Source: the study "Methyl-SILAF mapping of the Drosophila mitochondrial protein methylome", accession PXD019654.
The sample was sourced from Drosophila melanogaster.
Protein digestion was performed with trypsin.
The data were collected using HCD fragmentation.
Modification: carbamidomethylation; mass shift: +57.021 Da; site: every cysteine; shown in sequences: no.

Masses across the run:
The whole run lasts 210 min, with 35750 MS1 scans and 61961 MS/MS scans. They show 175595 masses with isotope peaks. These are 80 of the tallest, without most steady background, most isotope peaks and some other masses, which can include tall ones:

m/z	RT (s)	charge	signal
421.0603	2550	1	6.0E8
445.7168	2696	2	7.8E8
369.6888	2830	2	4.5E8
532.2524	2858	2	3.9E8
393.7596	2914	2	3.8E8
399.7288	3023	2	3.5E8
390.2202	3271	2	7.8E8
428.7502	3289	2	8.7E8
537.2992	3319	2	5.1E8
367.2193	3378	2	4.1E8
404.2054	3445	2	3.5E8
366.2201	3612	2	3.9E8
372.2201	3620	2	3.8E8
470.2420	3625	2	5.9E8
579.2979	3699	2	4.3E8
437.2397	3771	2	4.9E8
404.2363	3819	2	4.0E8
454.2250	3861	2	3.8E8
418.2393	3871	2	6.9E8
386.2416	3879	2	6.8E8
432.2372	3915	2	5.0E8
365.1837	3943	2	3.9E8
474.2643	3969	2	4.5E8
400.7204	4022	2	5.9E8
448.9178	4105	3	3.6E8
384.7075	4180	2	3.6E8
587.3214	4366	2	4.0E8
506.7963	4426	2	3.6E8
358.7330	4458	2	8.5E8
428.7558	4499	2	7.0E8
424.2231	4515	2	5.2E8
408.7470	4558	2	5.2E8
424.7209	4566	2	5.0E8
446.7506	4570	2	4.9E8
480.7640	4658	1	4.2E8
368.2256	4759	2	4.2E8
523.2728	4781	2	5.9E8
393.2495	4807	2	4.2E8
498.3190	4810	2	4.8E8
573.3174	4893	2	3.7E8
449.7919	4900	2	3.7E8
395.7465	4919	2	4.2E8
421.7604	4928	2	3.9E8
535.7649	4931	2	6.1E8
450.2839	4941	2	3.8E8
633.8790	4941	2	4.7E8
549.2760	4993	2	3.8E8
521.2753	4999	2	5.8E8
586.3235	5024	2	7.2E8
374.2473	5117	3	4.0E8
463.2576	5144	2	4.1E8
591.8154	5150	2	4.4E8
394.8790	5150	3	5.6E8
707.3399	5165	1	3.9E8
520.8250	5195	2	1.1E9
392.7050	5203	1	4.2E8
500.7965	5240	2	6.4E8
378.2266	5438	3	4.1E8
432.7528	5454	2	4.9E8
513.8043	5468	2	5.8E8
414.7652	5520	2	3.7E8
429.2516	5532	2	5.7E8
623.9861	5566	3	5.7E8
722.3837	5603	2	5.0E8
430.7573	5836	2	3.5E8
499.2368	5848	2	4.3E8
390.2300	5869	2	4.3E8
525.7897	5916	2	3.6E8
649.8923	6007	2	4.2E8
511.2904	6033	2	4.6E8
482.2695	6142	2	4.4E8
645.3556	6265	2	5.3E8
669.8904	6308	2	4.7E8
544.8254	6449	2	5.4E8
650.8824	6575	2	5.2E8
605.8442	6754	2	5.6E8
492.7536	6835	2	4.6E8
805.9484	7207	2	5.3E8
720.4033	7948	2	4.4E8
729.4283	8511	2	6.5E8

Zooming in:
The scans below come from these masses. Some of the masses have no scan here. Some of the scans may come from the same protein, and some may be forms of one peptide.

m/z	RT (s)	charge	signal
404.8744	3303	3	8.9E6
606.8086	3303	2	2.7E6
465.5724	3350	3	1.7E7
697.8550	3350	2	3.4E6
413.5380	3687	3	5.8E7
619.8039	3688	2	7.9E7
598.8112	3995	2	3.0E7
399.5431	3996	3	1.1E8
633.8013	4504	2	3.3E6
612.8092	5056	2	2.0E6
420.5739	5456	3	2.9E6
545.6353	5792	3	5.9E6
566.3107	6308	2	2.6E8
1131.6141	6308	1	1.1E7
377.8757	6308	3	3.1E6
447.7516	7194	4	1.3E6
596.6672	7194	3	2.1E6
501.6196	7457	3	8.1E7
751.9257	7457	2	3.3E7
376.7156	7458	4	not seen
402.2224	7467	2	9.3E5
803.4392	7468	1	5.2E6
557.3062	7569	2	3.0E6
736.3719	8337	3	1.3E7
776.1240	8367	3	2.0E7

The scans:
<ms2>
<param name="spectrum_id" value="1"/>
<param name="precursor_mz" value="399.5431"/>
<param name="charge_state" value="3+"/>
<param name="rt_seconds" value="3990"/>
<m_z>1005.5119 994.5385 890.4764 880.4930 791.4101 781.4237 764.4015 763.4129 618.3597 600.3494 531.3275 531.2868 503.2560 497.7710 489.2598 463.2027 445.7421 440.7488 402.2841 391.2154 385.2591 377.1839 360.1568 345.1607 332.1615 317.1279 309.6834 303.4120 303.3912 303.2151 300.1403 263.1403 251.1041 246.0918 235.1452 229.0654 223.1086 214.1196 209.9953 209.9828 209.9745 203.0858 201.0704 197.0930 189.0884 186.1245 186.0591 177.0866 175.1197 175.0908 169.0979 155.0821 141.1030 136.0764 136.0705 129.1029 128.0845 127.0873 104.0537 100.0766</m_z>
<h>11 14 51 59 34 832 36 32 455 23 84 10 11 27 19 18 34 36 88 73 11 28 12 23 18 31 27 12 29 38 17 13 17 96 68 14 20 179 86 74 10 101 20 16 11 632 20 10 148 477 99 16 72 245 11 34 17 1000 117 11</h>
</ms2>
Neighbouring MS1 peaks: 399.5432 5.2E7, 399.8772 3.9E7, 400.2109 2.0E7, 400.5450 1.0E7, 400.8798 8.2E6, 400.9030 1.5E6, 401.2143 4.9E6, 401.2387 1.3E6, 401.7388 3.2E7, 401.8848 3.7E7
Matched peaks: 175.1197 is y1 +R, 303.2151 is y2 +K, 402.2841 is y3 +V, 531.3275 is y4 +E, 618.3597 is y5 +S, 309.6834 is y5^2, 781.4237 is y6 +Y, 391.2154 is y6^2, 880.4930 is y7 +V, 440.7488 is y7^2, 994.5385 is y8 +N, 497.7710 is y8^2, 203.0858 is b2 +AM, 317.1279 is b3 +N, 385.2591 is y3-NH3, 600.3494 is y5-H2O, 763.4129 is y6-H2O, 764.4015 is y6-NH3, 489.2598 is y8-NH3^2, 175.0908 is a2, 186.1245 is int(NV-CO), 214.1196 is int(NV), 223.1086 is int(YS-CO), 235.1452 is int(VY-CO), 246.0918 is int(MN), 251.1041 is int(YS), 263.1403 is int(VY), 345.1607 is int(MNV), 377.1839 is int(NVY), 104.0537 is M immonium, 136.0764 is Y immonium
Sequences that fit:
1. AMNVYSEVKR [very high, 99%]
From: ATP synthase subunit b, mitochondrial (ATPsynB, Q94516)

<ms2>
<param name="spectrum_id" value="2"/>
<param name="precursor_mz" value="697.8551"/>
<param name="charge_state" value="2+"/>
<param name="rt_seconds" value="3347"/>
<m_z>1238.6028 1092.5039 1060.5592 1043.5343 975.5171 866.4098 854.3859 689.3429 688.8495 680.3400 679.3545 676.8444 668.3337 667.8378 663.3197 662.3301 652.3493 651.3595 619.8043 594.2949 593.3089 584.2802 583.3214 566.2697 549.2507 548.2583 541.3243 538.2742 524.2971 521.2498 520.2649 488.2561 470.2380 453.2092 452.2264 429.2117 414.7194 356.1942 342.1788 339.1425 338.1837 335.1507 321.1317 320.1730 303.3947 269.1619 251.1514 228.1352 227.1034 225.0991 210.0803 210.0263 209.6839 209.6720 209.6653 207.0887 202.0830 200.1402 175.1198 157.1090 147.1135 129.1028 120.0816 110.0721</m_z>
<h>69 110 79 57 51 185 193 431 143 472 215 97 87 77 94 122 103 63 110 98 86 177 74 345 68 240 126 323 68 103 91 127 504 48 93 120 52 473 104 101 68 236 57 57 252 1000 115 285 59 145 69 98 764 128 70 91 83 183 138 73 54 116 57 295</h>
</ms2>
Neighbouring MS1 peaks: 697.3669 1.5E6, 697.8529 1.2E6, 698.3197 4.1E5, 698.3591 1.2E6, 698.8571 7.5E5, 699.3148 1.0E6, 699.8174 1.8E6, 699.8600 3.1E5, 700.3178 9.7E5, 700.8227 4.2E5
Matched peaks: 175.1198 is y1 +R, 335.1507 is y2 +C, 854.3859 is y6, 1238.6028 is y9 +RLD, 619.8043 is y9^2, 541.3243 is b4, 1060.5592 is b8, 157.1090 is y1-H2O, 524.2971 is b4-NH3, 1043.5343 is b8-NH3, 688.8495 is p-H2O^2, 689.3429 is p-NH3^2
Sequences that fit:
1. RRLDYQVECR [high, 90%]
From: ATP synthase subunit b, mitochondrial (ATPsynB, Q94516)

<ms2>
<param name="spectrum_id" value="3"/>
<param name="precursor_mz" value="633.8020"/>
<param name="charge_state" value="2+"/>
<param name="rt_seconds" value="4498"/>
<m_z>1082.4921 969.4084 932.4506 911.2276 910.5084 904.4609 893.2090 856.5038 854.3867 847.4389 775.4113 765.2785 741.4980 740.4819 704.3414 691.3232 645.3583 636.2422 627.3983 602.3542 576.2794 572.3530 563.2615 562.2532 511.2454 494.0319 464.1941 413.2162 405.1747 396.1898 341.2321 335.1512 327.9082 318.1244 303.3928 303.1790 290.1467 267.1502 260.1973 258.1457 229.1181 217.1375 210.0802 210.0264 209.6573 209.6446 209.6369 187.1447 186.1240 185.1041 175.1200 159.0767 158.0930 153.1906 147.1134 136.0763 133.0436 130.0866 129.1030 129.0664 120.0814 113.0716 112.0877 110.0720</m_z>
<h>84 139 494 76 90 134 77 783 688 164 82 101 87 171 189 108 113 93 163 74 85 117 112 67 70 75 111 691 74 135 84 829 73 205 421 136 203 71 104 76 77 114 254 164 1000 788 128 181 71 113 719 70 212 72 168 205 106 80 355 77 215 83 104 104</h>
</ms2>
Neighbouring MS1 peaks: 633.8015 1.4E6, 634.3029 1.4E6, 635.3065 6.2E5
Against scan 2, this peptide measures about 128.11 Da lighter. Shared peaks include scan 2's y1, y2 and y6. Shifted by that mass: scan 2's b4 to 413.2162 (b3 here), b8 to 932.4506 (b7 here).
Matched peaks: 175.1200 is y1 +R, 335.1512 is y2 +C, 464.1941 is y3 +E, 563.2615 is y4 +V, 691.3232 is y5 +Q, 854.3867 is y6 +Y, 969.4084 is y7 +D, 1082.4921 is y8 +L, 185.1041 is b1 +[Formyl]-R, 413.2162 is b3 +LD, 576.2794 is b4 +Y, 704.3414 is b5 +Q, 932.4506 is b7 +VE, 158.0930 is y1-NH3, 318.1244 is y2-NH3, 396.1898 is b3-NH3, 904.4609 is a7, 112.0877 is R-NH3 immonium, 133.0436 is C(cam) immonium, 136.0763 is Y immonium
Sequences that fit:
1. [Formyl]-RLDYQVECR [high, 90%]
From: ATP synthase subunit b, mitochondrial (ATPsynB, Q94516)

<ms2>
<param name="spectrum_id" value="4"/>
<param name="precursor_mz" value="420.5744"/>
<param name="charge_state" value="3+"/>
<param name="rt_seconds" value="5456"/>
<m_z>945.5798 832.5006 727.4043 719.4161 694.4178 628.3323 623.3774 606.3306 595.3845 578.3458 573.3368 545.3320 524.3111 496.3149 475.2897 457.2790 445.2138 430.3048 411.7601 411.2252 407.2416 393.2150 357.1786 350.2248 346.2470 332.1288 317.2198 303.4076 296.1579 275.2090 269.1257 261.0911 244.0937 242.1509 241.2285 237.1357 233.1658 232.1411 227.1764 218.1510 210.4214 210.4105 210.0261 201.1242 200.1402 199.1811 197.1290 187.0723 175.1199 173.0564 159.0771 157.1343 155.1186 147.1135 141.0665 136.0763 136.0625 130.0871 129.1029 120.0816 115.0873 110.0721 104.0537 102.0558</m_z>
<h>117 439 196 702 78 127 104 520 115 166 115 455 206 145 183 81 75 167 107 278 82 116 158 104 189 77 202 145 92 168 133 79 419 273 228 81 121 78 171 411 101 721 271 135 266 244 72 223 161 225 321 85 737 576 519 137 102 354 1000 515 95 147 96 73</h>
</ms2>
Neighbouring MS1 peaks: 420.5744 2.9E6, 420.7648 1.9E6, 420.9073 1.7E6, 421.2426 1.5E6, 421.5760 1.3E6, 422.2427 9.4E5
Matched peaks: 147.1135 is y1 +K, 275.2090 is y2 +K, 346.2470 is y3 +A, 475.2897 is y4 +E, 606.3306 is y5 +M, 719.4161 is y6 +L, 832.5006 is y7 +L, 945.5798 is y8 +L, 187.0723 is b2 +AD, 244.0937 is b3 +G, 129.1029 is y1-H2O, 130.0871 is y1-NH3, 457.2790 is y4-H2O, 159.0771 is a2, 242.1509 is int(GAL), 332.1288 is int(MEA), 357.1786 is int(DGAL), 445.2138 is int(LMEA), 102.0558 is E immonium, 104.0537 is M immonium
Sequences that fit:
1. ADGALLLMEAKK [very high, 99%]
From: ATP synthase subunit b, mitochondrial (ATPsynB, Q94516)

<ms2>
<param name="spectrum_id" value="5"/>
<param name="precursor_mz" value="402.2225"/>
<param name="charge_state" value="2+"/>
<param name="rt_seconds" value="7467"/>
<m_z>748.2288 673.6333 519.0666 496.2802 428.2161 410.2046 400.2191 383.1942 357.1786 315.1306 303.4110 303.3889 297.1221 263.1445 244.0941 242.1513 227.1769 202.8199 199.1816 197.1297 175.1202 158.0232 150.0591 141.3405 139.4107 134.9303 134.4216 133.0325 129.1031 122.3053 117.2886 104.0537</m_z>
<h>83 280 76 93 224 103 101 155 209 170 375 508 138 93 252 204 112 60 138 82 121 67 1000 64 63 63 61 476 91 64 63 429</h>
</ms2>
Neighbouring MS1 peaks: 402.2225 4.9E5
Against scan 4, this peptide measures about 456.27 Da lighter. The peaks in common include scan 4's b3. Shifted by that mass: scan 4's y5 to 150.0591 (y1 here), y6 to 263.1445 (y2 here).
Matched peaks: 150.0591 is y1 +M, 263.1445 is y2 +L, 244.0941 is b3 +ADG, 315.1306 is b4 +A, 428.2161 is b5 +L, 297.1221 is b4-H2O, 410.2046 is b5-H2O, 400.2191 is a5, 199.1816 is int(LL-CO), 227.1769 is int(LL), 242.1513 is int(GAL), 357.1786 is int(DGAL), 104.0537 is M immonium
Sequences that fit:
1. ADGALLLM [very high, 99%]
From: ATP synthase subunit b, mitochondrial (ATPsynB, Q94516)

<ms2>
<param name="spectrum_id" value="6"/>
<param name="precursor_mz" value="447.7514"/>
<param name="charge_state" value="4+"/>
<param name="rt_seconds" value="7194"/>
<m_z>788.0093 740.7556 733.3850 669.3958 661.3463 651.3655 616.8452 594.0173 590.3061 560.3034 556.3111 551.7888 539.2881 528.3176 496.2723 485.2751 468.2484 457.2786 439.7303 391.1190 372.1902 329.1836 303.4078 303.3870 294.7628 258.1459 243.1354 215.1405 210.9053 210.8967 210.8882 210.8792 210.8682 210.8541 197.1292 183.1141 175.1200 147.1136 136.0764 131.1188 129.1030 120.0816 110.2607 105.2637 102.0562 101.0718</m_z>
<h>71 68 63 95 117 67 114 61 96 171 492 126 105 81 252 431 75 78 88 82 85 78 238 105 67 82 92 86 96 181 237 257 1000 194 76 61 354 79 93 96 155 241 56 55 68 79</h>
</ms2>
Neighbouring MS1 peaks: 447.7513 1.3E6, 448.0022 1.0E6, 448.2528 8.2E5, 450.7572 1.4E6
Matched peaks: 175.1200 is y1 +R, 439.7303 is y7^2, 496.2723 is y8^2 +L, 560.3034 is y9^2 +Q, 616.8452 is y10^2 +L, 258.1459 is b2 +KE, 372.1902 is b3 +N, 485.2751 is b4 +I, 556.3111 is b5 +A, 669.3958 is b6 +L, 590.3061 is y4-NH3, 661.3463 is y5-NH3, 551.7888 is y9-NH3^2, 468.2484 is b4-NH3, 539.2881 is b5-NH3, 457.2786 is a4, 528.3176 is a5, 215.1405 is int(LE-CO), 243.1354 is int(LE), 101.0718 is Q immonium, 102.0562 is E immonium, 120.0816 is F immonium
Sequences that fit:
1. KENIALQLEAAFRER [very high, 99%]
From: ATP synthase subunit b, mitochondrial (ATPsynB, Q94516)

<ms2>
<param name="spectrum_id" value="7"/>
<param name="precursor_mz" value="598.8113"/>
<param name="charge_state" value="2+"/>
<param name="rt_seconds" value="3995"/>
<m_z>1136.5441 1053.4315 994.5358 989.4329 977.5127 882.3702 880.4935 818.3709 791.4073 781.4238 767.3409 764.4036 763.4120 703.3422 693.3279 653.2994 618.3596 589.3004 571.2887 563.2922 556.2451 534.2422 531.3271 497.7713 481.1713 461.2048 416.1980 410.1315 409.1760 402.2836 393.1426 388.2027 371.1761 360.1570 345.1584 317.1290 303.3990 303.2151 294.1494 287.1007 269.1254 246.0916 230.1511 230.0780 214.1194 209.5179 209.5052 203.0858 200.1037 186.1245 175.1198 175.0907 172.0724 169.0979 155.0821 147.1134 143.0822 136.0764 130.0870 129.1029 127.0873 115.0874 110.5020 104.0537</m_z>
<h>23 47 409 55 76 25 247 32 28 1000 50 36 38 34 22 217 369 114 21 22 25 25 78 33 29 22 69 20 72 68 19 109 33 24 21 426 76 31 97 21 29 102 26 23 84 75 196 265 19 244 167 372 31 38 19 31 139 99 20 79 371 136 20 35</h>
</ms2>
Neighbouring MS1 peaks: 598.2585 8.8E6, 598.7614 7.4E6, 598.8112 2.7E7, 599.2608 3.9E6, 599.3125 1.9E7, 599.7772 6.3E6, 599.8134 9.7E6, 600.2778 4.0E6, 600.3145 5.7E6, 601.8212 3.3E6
Same neutral mass as scan 1, in a different charge state and at about the same time. Recurring here: scan 1's y2, y3, y4, y5, y6, y7, y8 and y8^2.
Matched peaks: 175.1198 is y1 +R, 303.2151 is y2 +K, 402.2836 is y3 +V, 531.3271 is y4 +E, 618.3596 is y5 +S, 781.4238 is y6 +Y, 880.4935 is y7 +V, 994.5358 is y8 +N, 497.7713 is y8^2, 563.2922 is y9^2 +M, 203.0858 is b2 +AM, 317.1290 is b3 +N, 416.1980 is b4 +V, 763.4120 is y6-H2O, 764.4036 is y6-NH3, 977.5127 is y8-NH3, 175.0907 is a2, 388.2027 is a4, 186.1245 is int(NV-CO), 214.1194 is int(NV), 246.0916 is int(MN), 345.1584 is int(MNV), 104.0537 is M immonium, 136.0764 is Y immonium
Sequences that fit:
1. AMNVYSEVKR [very high, 99%]
From: ATP synthase subunit b, mitochondrial (ATPsynB, Q94516)
Probable second peptide in the scan: AAGNDNPFDM[Oxidation]K [z=2] - 143.0822 is b2, 147.1134 is y1, 200.1037 is b3, 294.1494 is y2, 409.1760 is y3, 556.2451 is y4, 653.2994 is y5, 767.3409 is y6, 882.3702 is y7, 1053.4315 is y9

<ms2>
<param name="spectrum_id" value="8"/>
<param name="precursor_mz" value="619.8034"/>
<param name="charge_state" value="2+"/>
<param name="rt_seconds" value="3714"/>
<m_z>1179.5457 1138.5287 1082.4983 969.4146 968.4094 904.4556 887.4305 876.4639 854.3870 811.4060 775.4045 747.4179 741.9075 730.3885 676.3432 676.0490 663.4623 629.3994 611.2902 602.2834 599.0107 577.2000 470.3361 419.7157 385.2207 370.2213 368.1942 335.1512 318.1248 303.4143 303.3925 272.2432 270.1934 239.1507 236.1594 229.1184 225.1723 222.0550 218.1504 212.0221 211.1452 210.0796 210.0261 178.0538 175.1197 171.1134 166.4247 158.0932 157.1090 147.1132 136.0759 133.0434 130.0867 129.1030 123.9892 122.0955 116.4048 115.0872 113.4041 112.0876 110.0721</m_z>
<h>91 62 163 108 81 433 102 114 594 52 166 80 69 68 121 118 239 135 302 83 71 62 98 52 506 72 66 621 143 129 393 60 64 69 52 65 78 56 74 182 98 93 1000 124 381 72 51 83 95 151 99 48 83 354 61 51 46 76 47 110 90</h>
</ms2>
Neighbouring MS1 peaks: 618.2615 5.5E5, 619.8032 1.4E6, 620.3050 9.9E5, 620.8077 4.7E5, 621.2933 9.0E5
Compared with scan 3, this peptide measures about 28.00 Da lighter. The peaks in common include that scan's y1, y2, y6, y7 and y8. Moved by the same mass: that scan's b3 to 385.2207, b5 to 676.3432, b7 to 904.4556.
Matched peaks: 175.1197 is y1 +R, 335.1512 is y2 +C, 854.3870 is y6, 969.4146 is y7 +D, 1082.4983 is y8 +L, 270.1934 is b2 +RL, 385.2207 is b3 +D, 676.3432 is b5 +YQ, 904.4556 is b7 +VE, 157.1090 is y1-H2O, 158.0932 is y1-NH3, 318.1248 is y2-NH3, 368.1942 is b3-NH3, 887.4305 is b7-NH3, 876.4639 is a7, 611.2902 is p-NH3^2, 229.1184 is int(LD), 112.0876 is R-NH3 immonium, 133.0434 is C(cam) immonium, 136.0759 is Y immonium
Sequences that fit:
1. RLDYQVECR [very high, 99%]
From: ATP synthase subunit b, mitochondrial (ATPsynB, Q94516)

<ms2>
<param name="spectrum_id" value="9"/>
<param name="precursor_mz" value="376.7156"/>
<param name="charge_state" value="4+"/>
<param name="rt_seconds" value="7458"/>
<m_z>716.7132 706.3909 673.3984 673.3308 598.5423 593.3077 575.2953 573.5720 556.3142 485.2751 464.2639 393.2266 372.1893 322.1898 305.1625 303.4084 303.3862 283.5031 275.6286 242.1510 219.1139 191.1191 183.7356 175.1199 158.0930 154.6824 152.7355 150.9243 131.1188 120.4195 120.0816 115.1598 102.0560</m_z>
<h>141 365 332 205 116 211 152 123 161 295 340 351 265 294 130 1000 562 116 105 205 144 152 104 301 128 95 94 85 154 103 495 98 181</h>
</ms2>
Matched peaks: 175.1199 is y1 +R, 322.1898 is y2 +F, 393.2266 is y3 +A, 464.2639 is y4 +A, 593.3077 is y5 +E, 706.3909 is y6 +L, 372.1893 is b3 +KEN, 485.2751 is b4 +I, 556.3142 is b5 +A, 158.0930 is y1-NH3, 305.1625 is y2-NH3, 575.2953 is y5-H2O, 191.1191 is int(AF-CO), 219.1139 is int(AF), 242.1510 is int(LQ), 102.0560 is E immonium, 120.0816 is F immonium
Sequences that fit:
1. KENIALQLEAAFR at M+1 [very high, 99%]
From: ATP synthase subunit b, mitochondrial (ATPsynB, Q94516)

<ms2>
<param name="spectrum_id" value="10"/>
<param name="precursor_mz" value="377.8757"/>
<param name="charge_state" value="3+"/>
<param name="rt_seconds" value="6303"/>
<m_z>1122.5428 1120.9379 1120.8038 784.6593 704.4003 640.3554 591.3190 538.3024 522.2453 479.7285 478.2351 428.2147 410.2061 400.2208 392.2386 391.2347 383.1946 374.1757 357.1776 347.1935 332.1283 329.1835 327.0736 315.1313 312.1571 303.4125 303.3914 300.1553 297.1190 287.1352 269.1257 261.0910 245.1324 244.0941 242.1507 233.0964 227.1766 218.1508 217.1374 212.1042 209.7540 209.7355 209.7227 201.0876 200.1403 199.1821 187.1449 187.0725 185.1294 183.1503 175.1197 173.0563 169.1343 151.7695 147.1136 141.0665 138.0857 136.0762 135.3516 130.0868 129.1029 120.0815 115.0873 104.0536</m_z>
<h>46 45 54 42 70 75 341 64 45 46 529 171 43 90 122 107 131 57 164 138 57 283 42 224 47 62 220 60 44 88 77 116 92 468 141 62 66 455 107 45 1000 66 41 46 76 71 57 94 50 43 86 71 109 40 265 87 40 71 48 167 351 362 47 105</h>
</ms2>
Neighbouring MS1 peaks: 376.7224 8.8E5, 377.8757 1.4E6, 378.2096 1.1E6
Compared with scan 4, this peptide measures about 128.10 Da lighter. Recurring here: that scan's b2, b3 and y1. Moved by the same mass: that scan's y3 to 218.1508 (y2 here), y4 to 347.1935 (y3 here), y5 to 478.2351 (y4 here), y6 to 591.3190 (y5 here), y7 to 704.4003 (y6 here).
Matched peaks: 147.1136 is y1 +K, 218.1508 is y2 +A, 347.1935 is y3 +E, 478.2351 is y4 +M, 591.3190 is y5 +L, 704.4003 is y6 +L, 187.0725 is b2 +AD, 244.0941 is b3 +G, 315.1313 is b4 +A, 428.2147 is b5 +L, 129.1029 is y1-H2O, 130.0868 is y1-NH3, 200.1403 is y2-H2O, 329.1835 is y3-H2O, 297.1190 is b4-H2O, 410.2061 is b5-H2O, 287.1352 is a4, 400.2208 is a5, 242.1507 is int(GAL), 332.1283 is int(MEA), 357.1776 is int(DGAL), 374.1757 is int(LME), 104.0536 is M immonium
Sequences that fit:
1. ADGALLLMEAK [very high, 99%]
From: ATP synthase subunit b, mitochondrial (ATPsynB, Q94516)

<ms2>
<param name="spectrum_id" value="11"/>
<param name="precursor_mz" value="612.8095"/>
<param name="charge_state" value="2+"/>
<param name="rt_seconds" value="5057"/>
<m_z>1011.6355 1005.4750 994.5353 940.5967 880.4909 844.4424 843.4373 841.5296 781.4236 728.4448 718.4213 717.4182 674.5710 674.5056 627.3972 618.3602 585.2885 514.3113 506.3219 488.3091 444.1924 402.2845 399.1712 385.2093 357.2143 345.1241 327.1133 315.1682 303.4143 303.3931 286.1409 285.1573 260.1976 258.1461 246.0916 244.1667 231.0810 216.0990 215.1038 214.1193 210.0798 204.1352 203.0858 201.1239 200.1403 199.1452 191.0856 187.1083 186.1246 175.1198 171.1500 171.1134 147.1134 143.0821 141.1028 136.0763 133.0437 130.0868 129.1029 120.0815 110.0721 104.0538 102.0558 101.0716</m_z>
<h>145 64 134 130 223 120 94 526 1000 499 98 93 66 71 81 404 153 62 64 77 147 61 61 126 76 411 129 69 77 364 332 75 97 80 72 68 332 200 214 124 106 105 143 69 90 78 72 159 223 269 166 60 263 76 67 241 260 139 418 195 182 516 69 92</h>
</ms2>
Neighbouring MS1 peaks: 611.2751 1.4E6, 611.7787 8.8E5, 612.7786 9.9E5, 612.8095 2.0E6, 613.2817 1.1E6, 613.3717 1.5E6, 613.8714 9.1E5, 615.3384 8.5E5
Relative to scan 7, the neutral mass is about 28.00 Da heavier. The peaks in common include scan 7's y1, y3, y5, y6, y7 and y8. Moved by the same mass: scan 7's b2 to 231.0810, b3 to 345.1241, b4 to 444.1924.
Matched peaks: 175.1198 is y1 +R, 402.2845 is y3 +VK, 618.3602 is y5 +SE, 781.4236 is y6 +Y, 880.4909 is y7 +V, 994.5353 is y8 +N, 231.0810 is b2 +[Formyl]-AM, 345.1241 is b3 +N, 444.1924 is b4 +V, 327.1133 is b3-H2O, 203.0858 is a2, 357.2143 is int(EVK), 102.0558 is E immonium, 104.0538 is M immonium, 136.0763 is Y immonium
Sequences that fit:
1. [Formyl]-AMNVYSEVKR [moderate, 80%]
From: ATP synthase subunit b, mitochondrial (ATPsynB, Q94516), if the peptide is right

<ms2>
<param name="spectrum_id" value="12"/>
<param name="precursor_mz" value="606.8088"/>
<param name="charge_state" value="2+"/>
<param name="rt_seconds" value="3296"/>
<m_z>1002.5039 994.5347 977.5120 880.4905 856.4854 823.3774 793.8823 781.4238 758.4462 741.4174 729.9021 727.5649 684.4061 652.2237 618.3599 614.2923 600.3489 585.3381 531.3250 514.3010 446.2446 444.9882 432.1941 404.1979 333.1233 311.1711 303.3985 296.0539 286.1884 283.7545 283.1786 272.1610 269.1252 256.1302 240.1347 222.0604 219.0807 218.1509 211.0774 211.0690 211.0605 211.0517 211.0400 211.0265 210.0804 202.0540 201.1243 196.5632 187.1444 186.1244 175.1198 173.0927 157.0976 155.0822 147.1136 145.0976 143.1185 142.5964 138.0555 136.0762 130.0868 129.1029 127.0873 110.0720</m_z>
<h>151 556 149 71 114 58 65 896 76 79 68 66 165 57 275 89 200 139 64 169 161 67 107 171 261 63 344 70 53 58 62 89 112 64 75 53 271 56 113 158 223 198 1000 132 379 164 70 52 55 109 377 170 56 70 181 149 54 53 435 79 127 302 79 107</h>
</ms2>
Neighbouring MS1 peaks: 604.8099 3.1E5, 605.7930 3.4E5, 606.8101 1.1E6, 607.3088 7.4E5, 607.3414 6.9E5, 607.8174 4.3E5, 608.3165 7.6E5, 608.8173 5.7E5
Relative to scan 7, this peptide measures about 16.00 Da heavier. The peaks in common include scan 7's y1, y4, y5, y6, y7 and y8. Shifted by that mass: that scan's b2 to 219.0807, b3 to 333.1233, b4 to 432.1941.
Matched peaks: 175.1198 is y1 +R, 531.3250 is y4 +EVK, 618.3599 is y5 +S, 781.4238 is y6 +Y, 880.4905 is y7 +V, 994.5347 is y8 +N, 219.0807 is b2 +AM[Oxidation], 333.1233 is b3 +N, 432.1941 is b4 +V, 286.1884 is y2-NH3, 514.3010 is y4-NH3, 600.3489 is y5-H2O, 977.5120 is y8-NH3, 155.0822 is b2-CH4SO, 269.1252 is b3-CH4SO, 404.1979 is a4, 136.0762 is Y immonium
Sequences that fit:
1. AM[Oxidation]NVYSEVKR [very high, 99%]
From: ATP synthase subunit b, mitochondrial (ATPsynB, Q94516)

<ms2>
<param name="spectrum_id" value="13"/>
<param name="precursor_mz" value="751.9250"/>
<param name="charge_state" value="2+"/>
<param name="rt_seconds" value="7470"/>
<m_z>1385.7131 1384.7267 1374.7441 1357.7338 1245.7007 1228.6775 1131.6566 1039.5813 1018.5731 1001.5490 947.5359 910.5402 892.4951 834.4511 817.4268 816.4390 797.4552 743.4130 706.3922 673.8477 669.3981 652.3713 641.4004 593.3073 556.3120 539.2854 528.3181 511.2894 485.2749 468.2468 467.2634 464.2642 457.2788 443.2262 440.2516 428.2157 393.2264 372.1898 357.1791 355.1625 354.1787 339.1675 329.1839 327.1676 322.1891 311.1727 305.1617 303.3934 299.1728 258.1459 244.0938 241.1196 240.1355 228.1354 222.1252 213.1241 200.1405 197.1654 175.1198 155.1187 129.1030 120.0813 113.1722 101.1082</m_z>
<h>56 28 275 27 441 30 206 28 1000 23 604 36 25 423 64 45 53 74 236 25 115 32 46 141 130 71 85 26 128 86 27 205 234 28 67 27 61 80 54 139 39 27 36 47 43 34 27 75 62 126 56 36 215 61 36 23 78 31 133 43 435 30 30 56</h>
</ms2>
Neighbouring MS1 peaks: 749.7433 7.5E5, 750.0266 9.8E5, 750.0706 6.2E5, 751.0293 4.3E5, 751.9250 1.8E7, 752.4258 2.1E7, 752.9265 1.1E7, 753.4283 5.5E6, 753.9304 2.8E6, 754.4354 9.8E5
Compared with scan 6, this peptide measures about 285.14 Da lighter. Recurring here: scan 6's b2, b3, b4, b5, b6 and y1.
Matched peaks: 175.1198 is y1 +R, 322.1891 is y2 +F, 393.2264 is y3 +A, 464.2642 is y4 +A, 593.3073 is y5 +E, 706.3922 is y6 +L, 834.4511 is y7 +Q, 947.5359 is y8 +L, 1018.5731 is y9 +A, 1131.6566 is y10 +I, 1245.7007 is y11 +N, 1374.7441 is y12 +E, 258.1459 is b2 +KE, 372.1898 is b3 +N, 485.2749 is b4 +I, 556.3120 is b5 +A, 669.3981 is b6 +L, 797.4552 is b7 +Q, 910.5402 is b8 +L, 1039.5813 is b9 +E, 305.1617 is y2-NH3, 816.4390 is y7-H2O, 817.4268 is y7-NH3, 1001.5490 is y9-NH3, 1228.6775 is y11-NH3, 240.1355 is b2-H2O, 241.1196 is b2-NH3, 354.1787 is b3-H2O, 355.1625 is b3-NH3, 467.2634 is b4-H2O, 468.2468 is b4-NH3, 539.2854 is b5-NH3, 652.3713 is b6-NH3, 511.2894 is b9-H2O^2, 101.1082 is a1, 457.2788 is a4, 528.3181 is a5, 641.4004 is a6, 743.4130 is p-NH3^2, 200.1405 is int(NI-CO), 228.1354 is int(NI), 244.0938 is int(EN), 299.1728 is int(NIA), 339.1675 is int(ENI-H2O), 357.1791 is int(ENI), 428.2157 is int(ENIA), 120.0813 is F immonium
Sequences that fit:
1. KENIALQLEAAFR [very high, 99%]
From: ATP synthase subunit b, mitochondrial (ATPsynB, Q94516)

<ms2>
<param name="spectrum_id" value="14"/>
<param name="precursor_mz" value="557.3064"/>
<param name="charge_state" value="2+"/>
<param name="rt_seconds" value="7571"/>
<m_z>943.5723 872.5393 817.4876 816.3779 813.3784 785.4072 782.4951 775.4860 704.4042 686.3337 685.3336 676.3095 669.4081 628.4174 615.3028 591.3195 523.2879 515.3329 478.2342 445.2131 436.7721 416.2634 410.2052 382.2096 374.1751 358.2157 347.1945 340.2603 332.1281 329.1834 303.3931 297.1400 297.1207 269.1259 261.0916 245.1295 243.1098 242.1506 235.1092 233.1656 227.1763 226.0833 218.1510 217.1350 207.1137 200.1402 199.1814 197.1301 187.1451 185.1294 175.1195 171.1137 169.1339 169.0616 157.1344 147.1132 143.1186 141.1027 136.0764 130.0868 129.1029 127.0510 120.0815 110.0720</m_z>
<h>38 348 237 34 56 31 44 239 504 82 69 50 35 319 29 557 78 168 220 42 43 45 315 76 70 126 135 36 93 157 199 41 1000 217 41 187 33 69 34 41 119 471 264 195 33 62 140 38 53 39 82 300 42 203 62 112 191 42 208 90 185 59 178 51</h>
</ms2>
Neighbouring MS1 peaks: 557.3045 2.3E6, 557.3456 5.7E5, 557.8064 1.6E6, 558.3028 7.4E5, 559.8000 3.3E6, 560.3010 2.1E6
Against scan 10, this peptide measures about 18.01 Da lighter. Shared peaks include scan 10's y1, y2, y3, y4, y5 and y6. Shifted by that mass: that scan's b2 to 169.0616, b3 to 226.0833, b4 to 297.1207, b5 to 410.2052.
Matched peaks: 147.1132 is y1 +K, 218.1510 is y2 +A, 347.1945 is y3 +E, 478.2342 is y4 +M, 591.3195 is y5 +L, 704.4042 is y6 +L, 817.4876 is y7 +L, 169.0616 is b2 +AD[Dehydrated], 226.0833 is b3 +G, 297.1207 is b4 +A, 410.2052 is b5 +L, 523.2879 is b6 +L, 129.1029 is y1-H2O, 130.0868 is y1-NH3, 200.1402 is y2-H2O, 329.1834 is y3-H2O, 269.1259 is a4, 382.2096 is a5, 157.1344 is int(AL-CO), 185.1294 is int(AL), 199.1814 is int(LL-CO), 227.1763 is int(LL), 242.1506 is int(GAL), 261.0916 is int(ME), 332.1281 is int(MEA), 340.2603 is int(LLL), 358.2157 is int(LLM), 374.1751 is int(LME), 445.2131 is int(LMEA)
Sequences that fit:
1. AD[Dehydrated]GALLLMEAK [high, 90%]
From: ATP synthase subunit b, mitochondrial (ATPsynB, Q94516)

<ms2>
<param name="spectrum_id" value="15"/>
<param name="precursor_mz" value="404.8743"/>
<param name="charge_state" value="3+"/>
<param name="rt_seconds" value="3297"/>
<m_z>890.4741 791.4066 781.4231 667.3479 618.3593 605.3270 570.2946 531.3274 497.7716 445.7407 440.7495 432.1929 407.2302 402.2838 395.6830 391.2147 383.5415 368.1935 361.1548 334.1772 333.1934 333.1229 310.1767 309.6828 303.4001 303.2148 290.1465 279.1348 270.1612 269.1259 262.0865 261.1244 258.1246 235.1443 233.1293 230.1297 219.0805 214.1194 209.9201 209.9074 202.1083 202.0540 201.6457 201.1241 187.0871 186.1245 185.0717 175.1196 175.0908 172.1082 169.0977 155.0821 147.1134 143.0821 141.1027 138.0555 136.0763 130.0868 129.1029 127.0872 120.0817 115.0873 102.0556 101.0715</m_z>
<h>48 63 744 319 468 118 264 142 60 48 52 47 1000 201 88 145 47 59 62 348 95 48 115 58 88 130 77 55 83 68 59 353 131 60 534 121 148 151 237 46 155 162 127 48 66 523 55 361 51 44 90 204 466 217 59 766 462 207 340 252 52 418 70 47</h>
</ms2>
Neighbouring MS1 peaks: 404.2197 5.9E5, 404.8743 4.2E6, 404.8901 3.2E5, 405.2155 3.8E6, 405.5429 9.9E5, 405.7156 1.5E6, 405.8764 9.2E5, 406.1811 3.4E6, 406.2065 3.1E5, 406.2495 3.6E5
The same neutral mass as scan 12, at another charge and at about the same time. The peaks in common include scan 12's b2, b3, b4, y1, y4, y5 and y6.
Matched peaks: 175.1196 is y1 +R, 303.2148 is y2 +K, 402.2838 is y3 +V, 201.6457 is y3^2, 531.3274 is y4 +E, 618.3593 is y5 +S, 309.6828 is y5^2, 781.4231 is y6 +Y, 391.2147 is y6^2, 440.7495 is y7^2 +V, 497.7716 is y8^2 +N, 219.0805 is b2 +AM[Oxidation], 333.1229 is b3 +N, 432.1929 is b4 +V, 155.0821 is b2-CH4SO, 269.1259 is b3-CH4SO, 368.1935 is b4-CH4SO, 383.5415 is p-CH4SO^3, 361.1548 is int(M[Oxidation]NV), 102.0556 is E immonium, 136.0763 is Y immonium
Sequences that fit:
1. AM[Oxidation]NVYSEVKR [very high, 99%]
From: ATP synthase subunit b, mitochondrial (ATPsynB, Q94516)

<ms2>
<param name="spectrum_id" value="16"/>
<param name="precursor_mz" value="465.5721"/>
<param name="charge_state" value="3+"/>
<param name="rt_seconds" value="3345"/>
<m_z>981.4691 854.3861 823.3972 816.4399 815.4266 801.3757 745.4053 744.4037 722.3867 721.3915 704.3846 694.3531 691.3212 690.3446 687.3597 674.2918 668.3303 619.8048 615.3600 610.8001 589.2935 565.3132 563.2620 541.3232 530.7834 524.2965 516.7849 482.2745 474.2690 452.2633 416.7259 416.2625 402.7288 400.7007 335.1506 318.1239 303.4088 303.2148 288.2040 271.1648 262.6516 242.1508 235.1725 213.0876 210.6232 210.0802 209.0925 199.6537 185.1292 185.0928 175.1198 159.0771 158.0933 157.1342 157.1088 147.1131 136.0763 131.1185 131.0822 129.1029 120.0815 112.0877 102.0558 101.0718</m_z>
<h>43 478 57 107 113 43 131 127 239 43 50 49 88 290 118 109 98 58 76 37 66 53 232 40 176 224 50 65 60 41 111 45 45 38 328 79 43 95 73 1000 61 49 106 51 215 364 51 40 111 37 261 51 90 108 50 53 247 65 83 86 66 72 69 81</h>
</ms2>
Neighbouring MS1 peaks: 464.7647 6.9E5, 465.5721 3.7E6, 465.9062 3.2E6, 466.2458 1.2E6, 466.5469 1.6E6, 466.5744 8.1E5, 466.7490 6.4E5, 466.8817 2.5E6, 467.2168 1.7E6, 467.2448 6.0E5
The same neutral mass as scan 2, at another charge and at about the same time. The peaks in common include scan 2's b4, y1, y2, y6 and y9^2.
Matched peaks: 175.1198 is y1 +R, 335.1506 is y2 +C, 563.2620 is y4 +VE, 691.3212 is y5 +Q, 854.3861 is y6 +Y, 619.8048 is y9^2 +RLD, 157.1088 is b2^2 +RR, 541.3232 is b4 +LD, 271.1648 is b4^2, 704.3846 is b5 +Y, 416.7259 is b6^2 +Q, 530.7834 is b8^2 +VE, 610.8001 is b9^2 +C, 158.0933 is y1-NH3, 318.1239 is y2-NH3, 674.2918 is y5-NH3, 524.2965 is b4-NH3, 262.6516 is b4-NH3^2, 687.3597 is b5-NH3, 815.4266 is b6-NH3, 101.0718 is Q immonium, 102.0558 is E immonium, 112.0877 is R-NH3 immonium, 136.0763 is Y immonium
Sequences that fit:
1. RRLDYQVECR [very high, 99%]
From: ATP synthase subunit b, mitochondrial (ATPsynB, Q94516)

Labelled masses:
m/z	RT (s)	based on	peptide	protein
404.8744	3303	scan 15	AM[Oxidation]NVYSEVKR	ATPsynB
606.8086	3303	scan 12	AM[Oxidation]NVYSEVKR	ATPsynB
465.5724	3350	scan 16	RRLDYQVECR	ATPsynB
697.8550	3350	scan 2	RRLDYQVECR	ATPsynB
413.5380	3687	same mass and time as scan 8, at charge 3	RLDYQVECR	ATPsynB
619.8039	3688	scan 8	RLDYQVECR	ATPsynB
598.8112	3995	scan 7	AMNVYSEVKR	ATPsynB
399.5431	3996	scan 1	AMNVYSEVKR	ATPsynB
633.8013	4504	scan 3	[Formyl]-RLDYQVECR	ATPsynB
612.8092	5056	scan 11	[Formyl]-AMNVYSEVKR (uncertain)	ATPsynB, if the peptide is right
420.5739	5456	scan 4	ADGALLLMEAKK	ATPsynB
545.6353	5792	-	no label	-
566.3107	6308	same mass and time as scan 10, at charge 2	ADGALLLMEAK	ATPsynB
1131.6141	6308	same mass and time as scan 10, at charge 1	ADGALLLMEAK	ATPsynB
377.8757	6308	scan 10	ADGALLLMEAK	ATPsynB
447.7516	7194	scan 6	KENIALQLEAAFRER	ATPsynB
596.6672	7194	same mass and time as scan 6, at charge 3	KENIALQLEAAFRER	ATPsynB
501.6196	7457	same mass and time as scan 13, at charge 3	KENIALQLEAAFR	ATPsynB
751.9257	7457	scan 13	KENIALQLEAAFR	ATPsynB
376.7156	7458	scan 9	KENIALQLEAAFR at M+1	ATPsynB
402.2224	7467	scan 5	ADGALLLM	ATPsynB
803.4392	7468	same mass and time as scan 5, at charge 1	ADGALLLM	ATPsynB
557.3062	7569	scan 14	AD[Dehydrated]GALLLMEAK	ATPsynB
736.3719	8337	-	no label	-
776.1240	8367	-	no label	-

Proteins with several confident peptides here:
- Scans 1, 2, 3, 4, 5, 6, 7, 8, 9, 10, 12, 13, 14, 15 and 16: 8 peptides of ATP synthase subunit b, mitochondrial (ATPsynB, Q94516). These scans cover residues 150-194 of its 243 residues. Scan 11 may belong here too.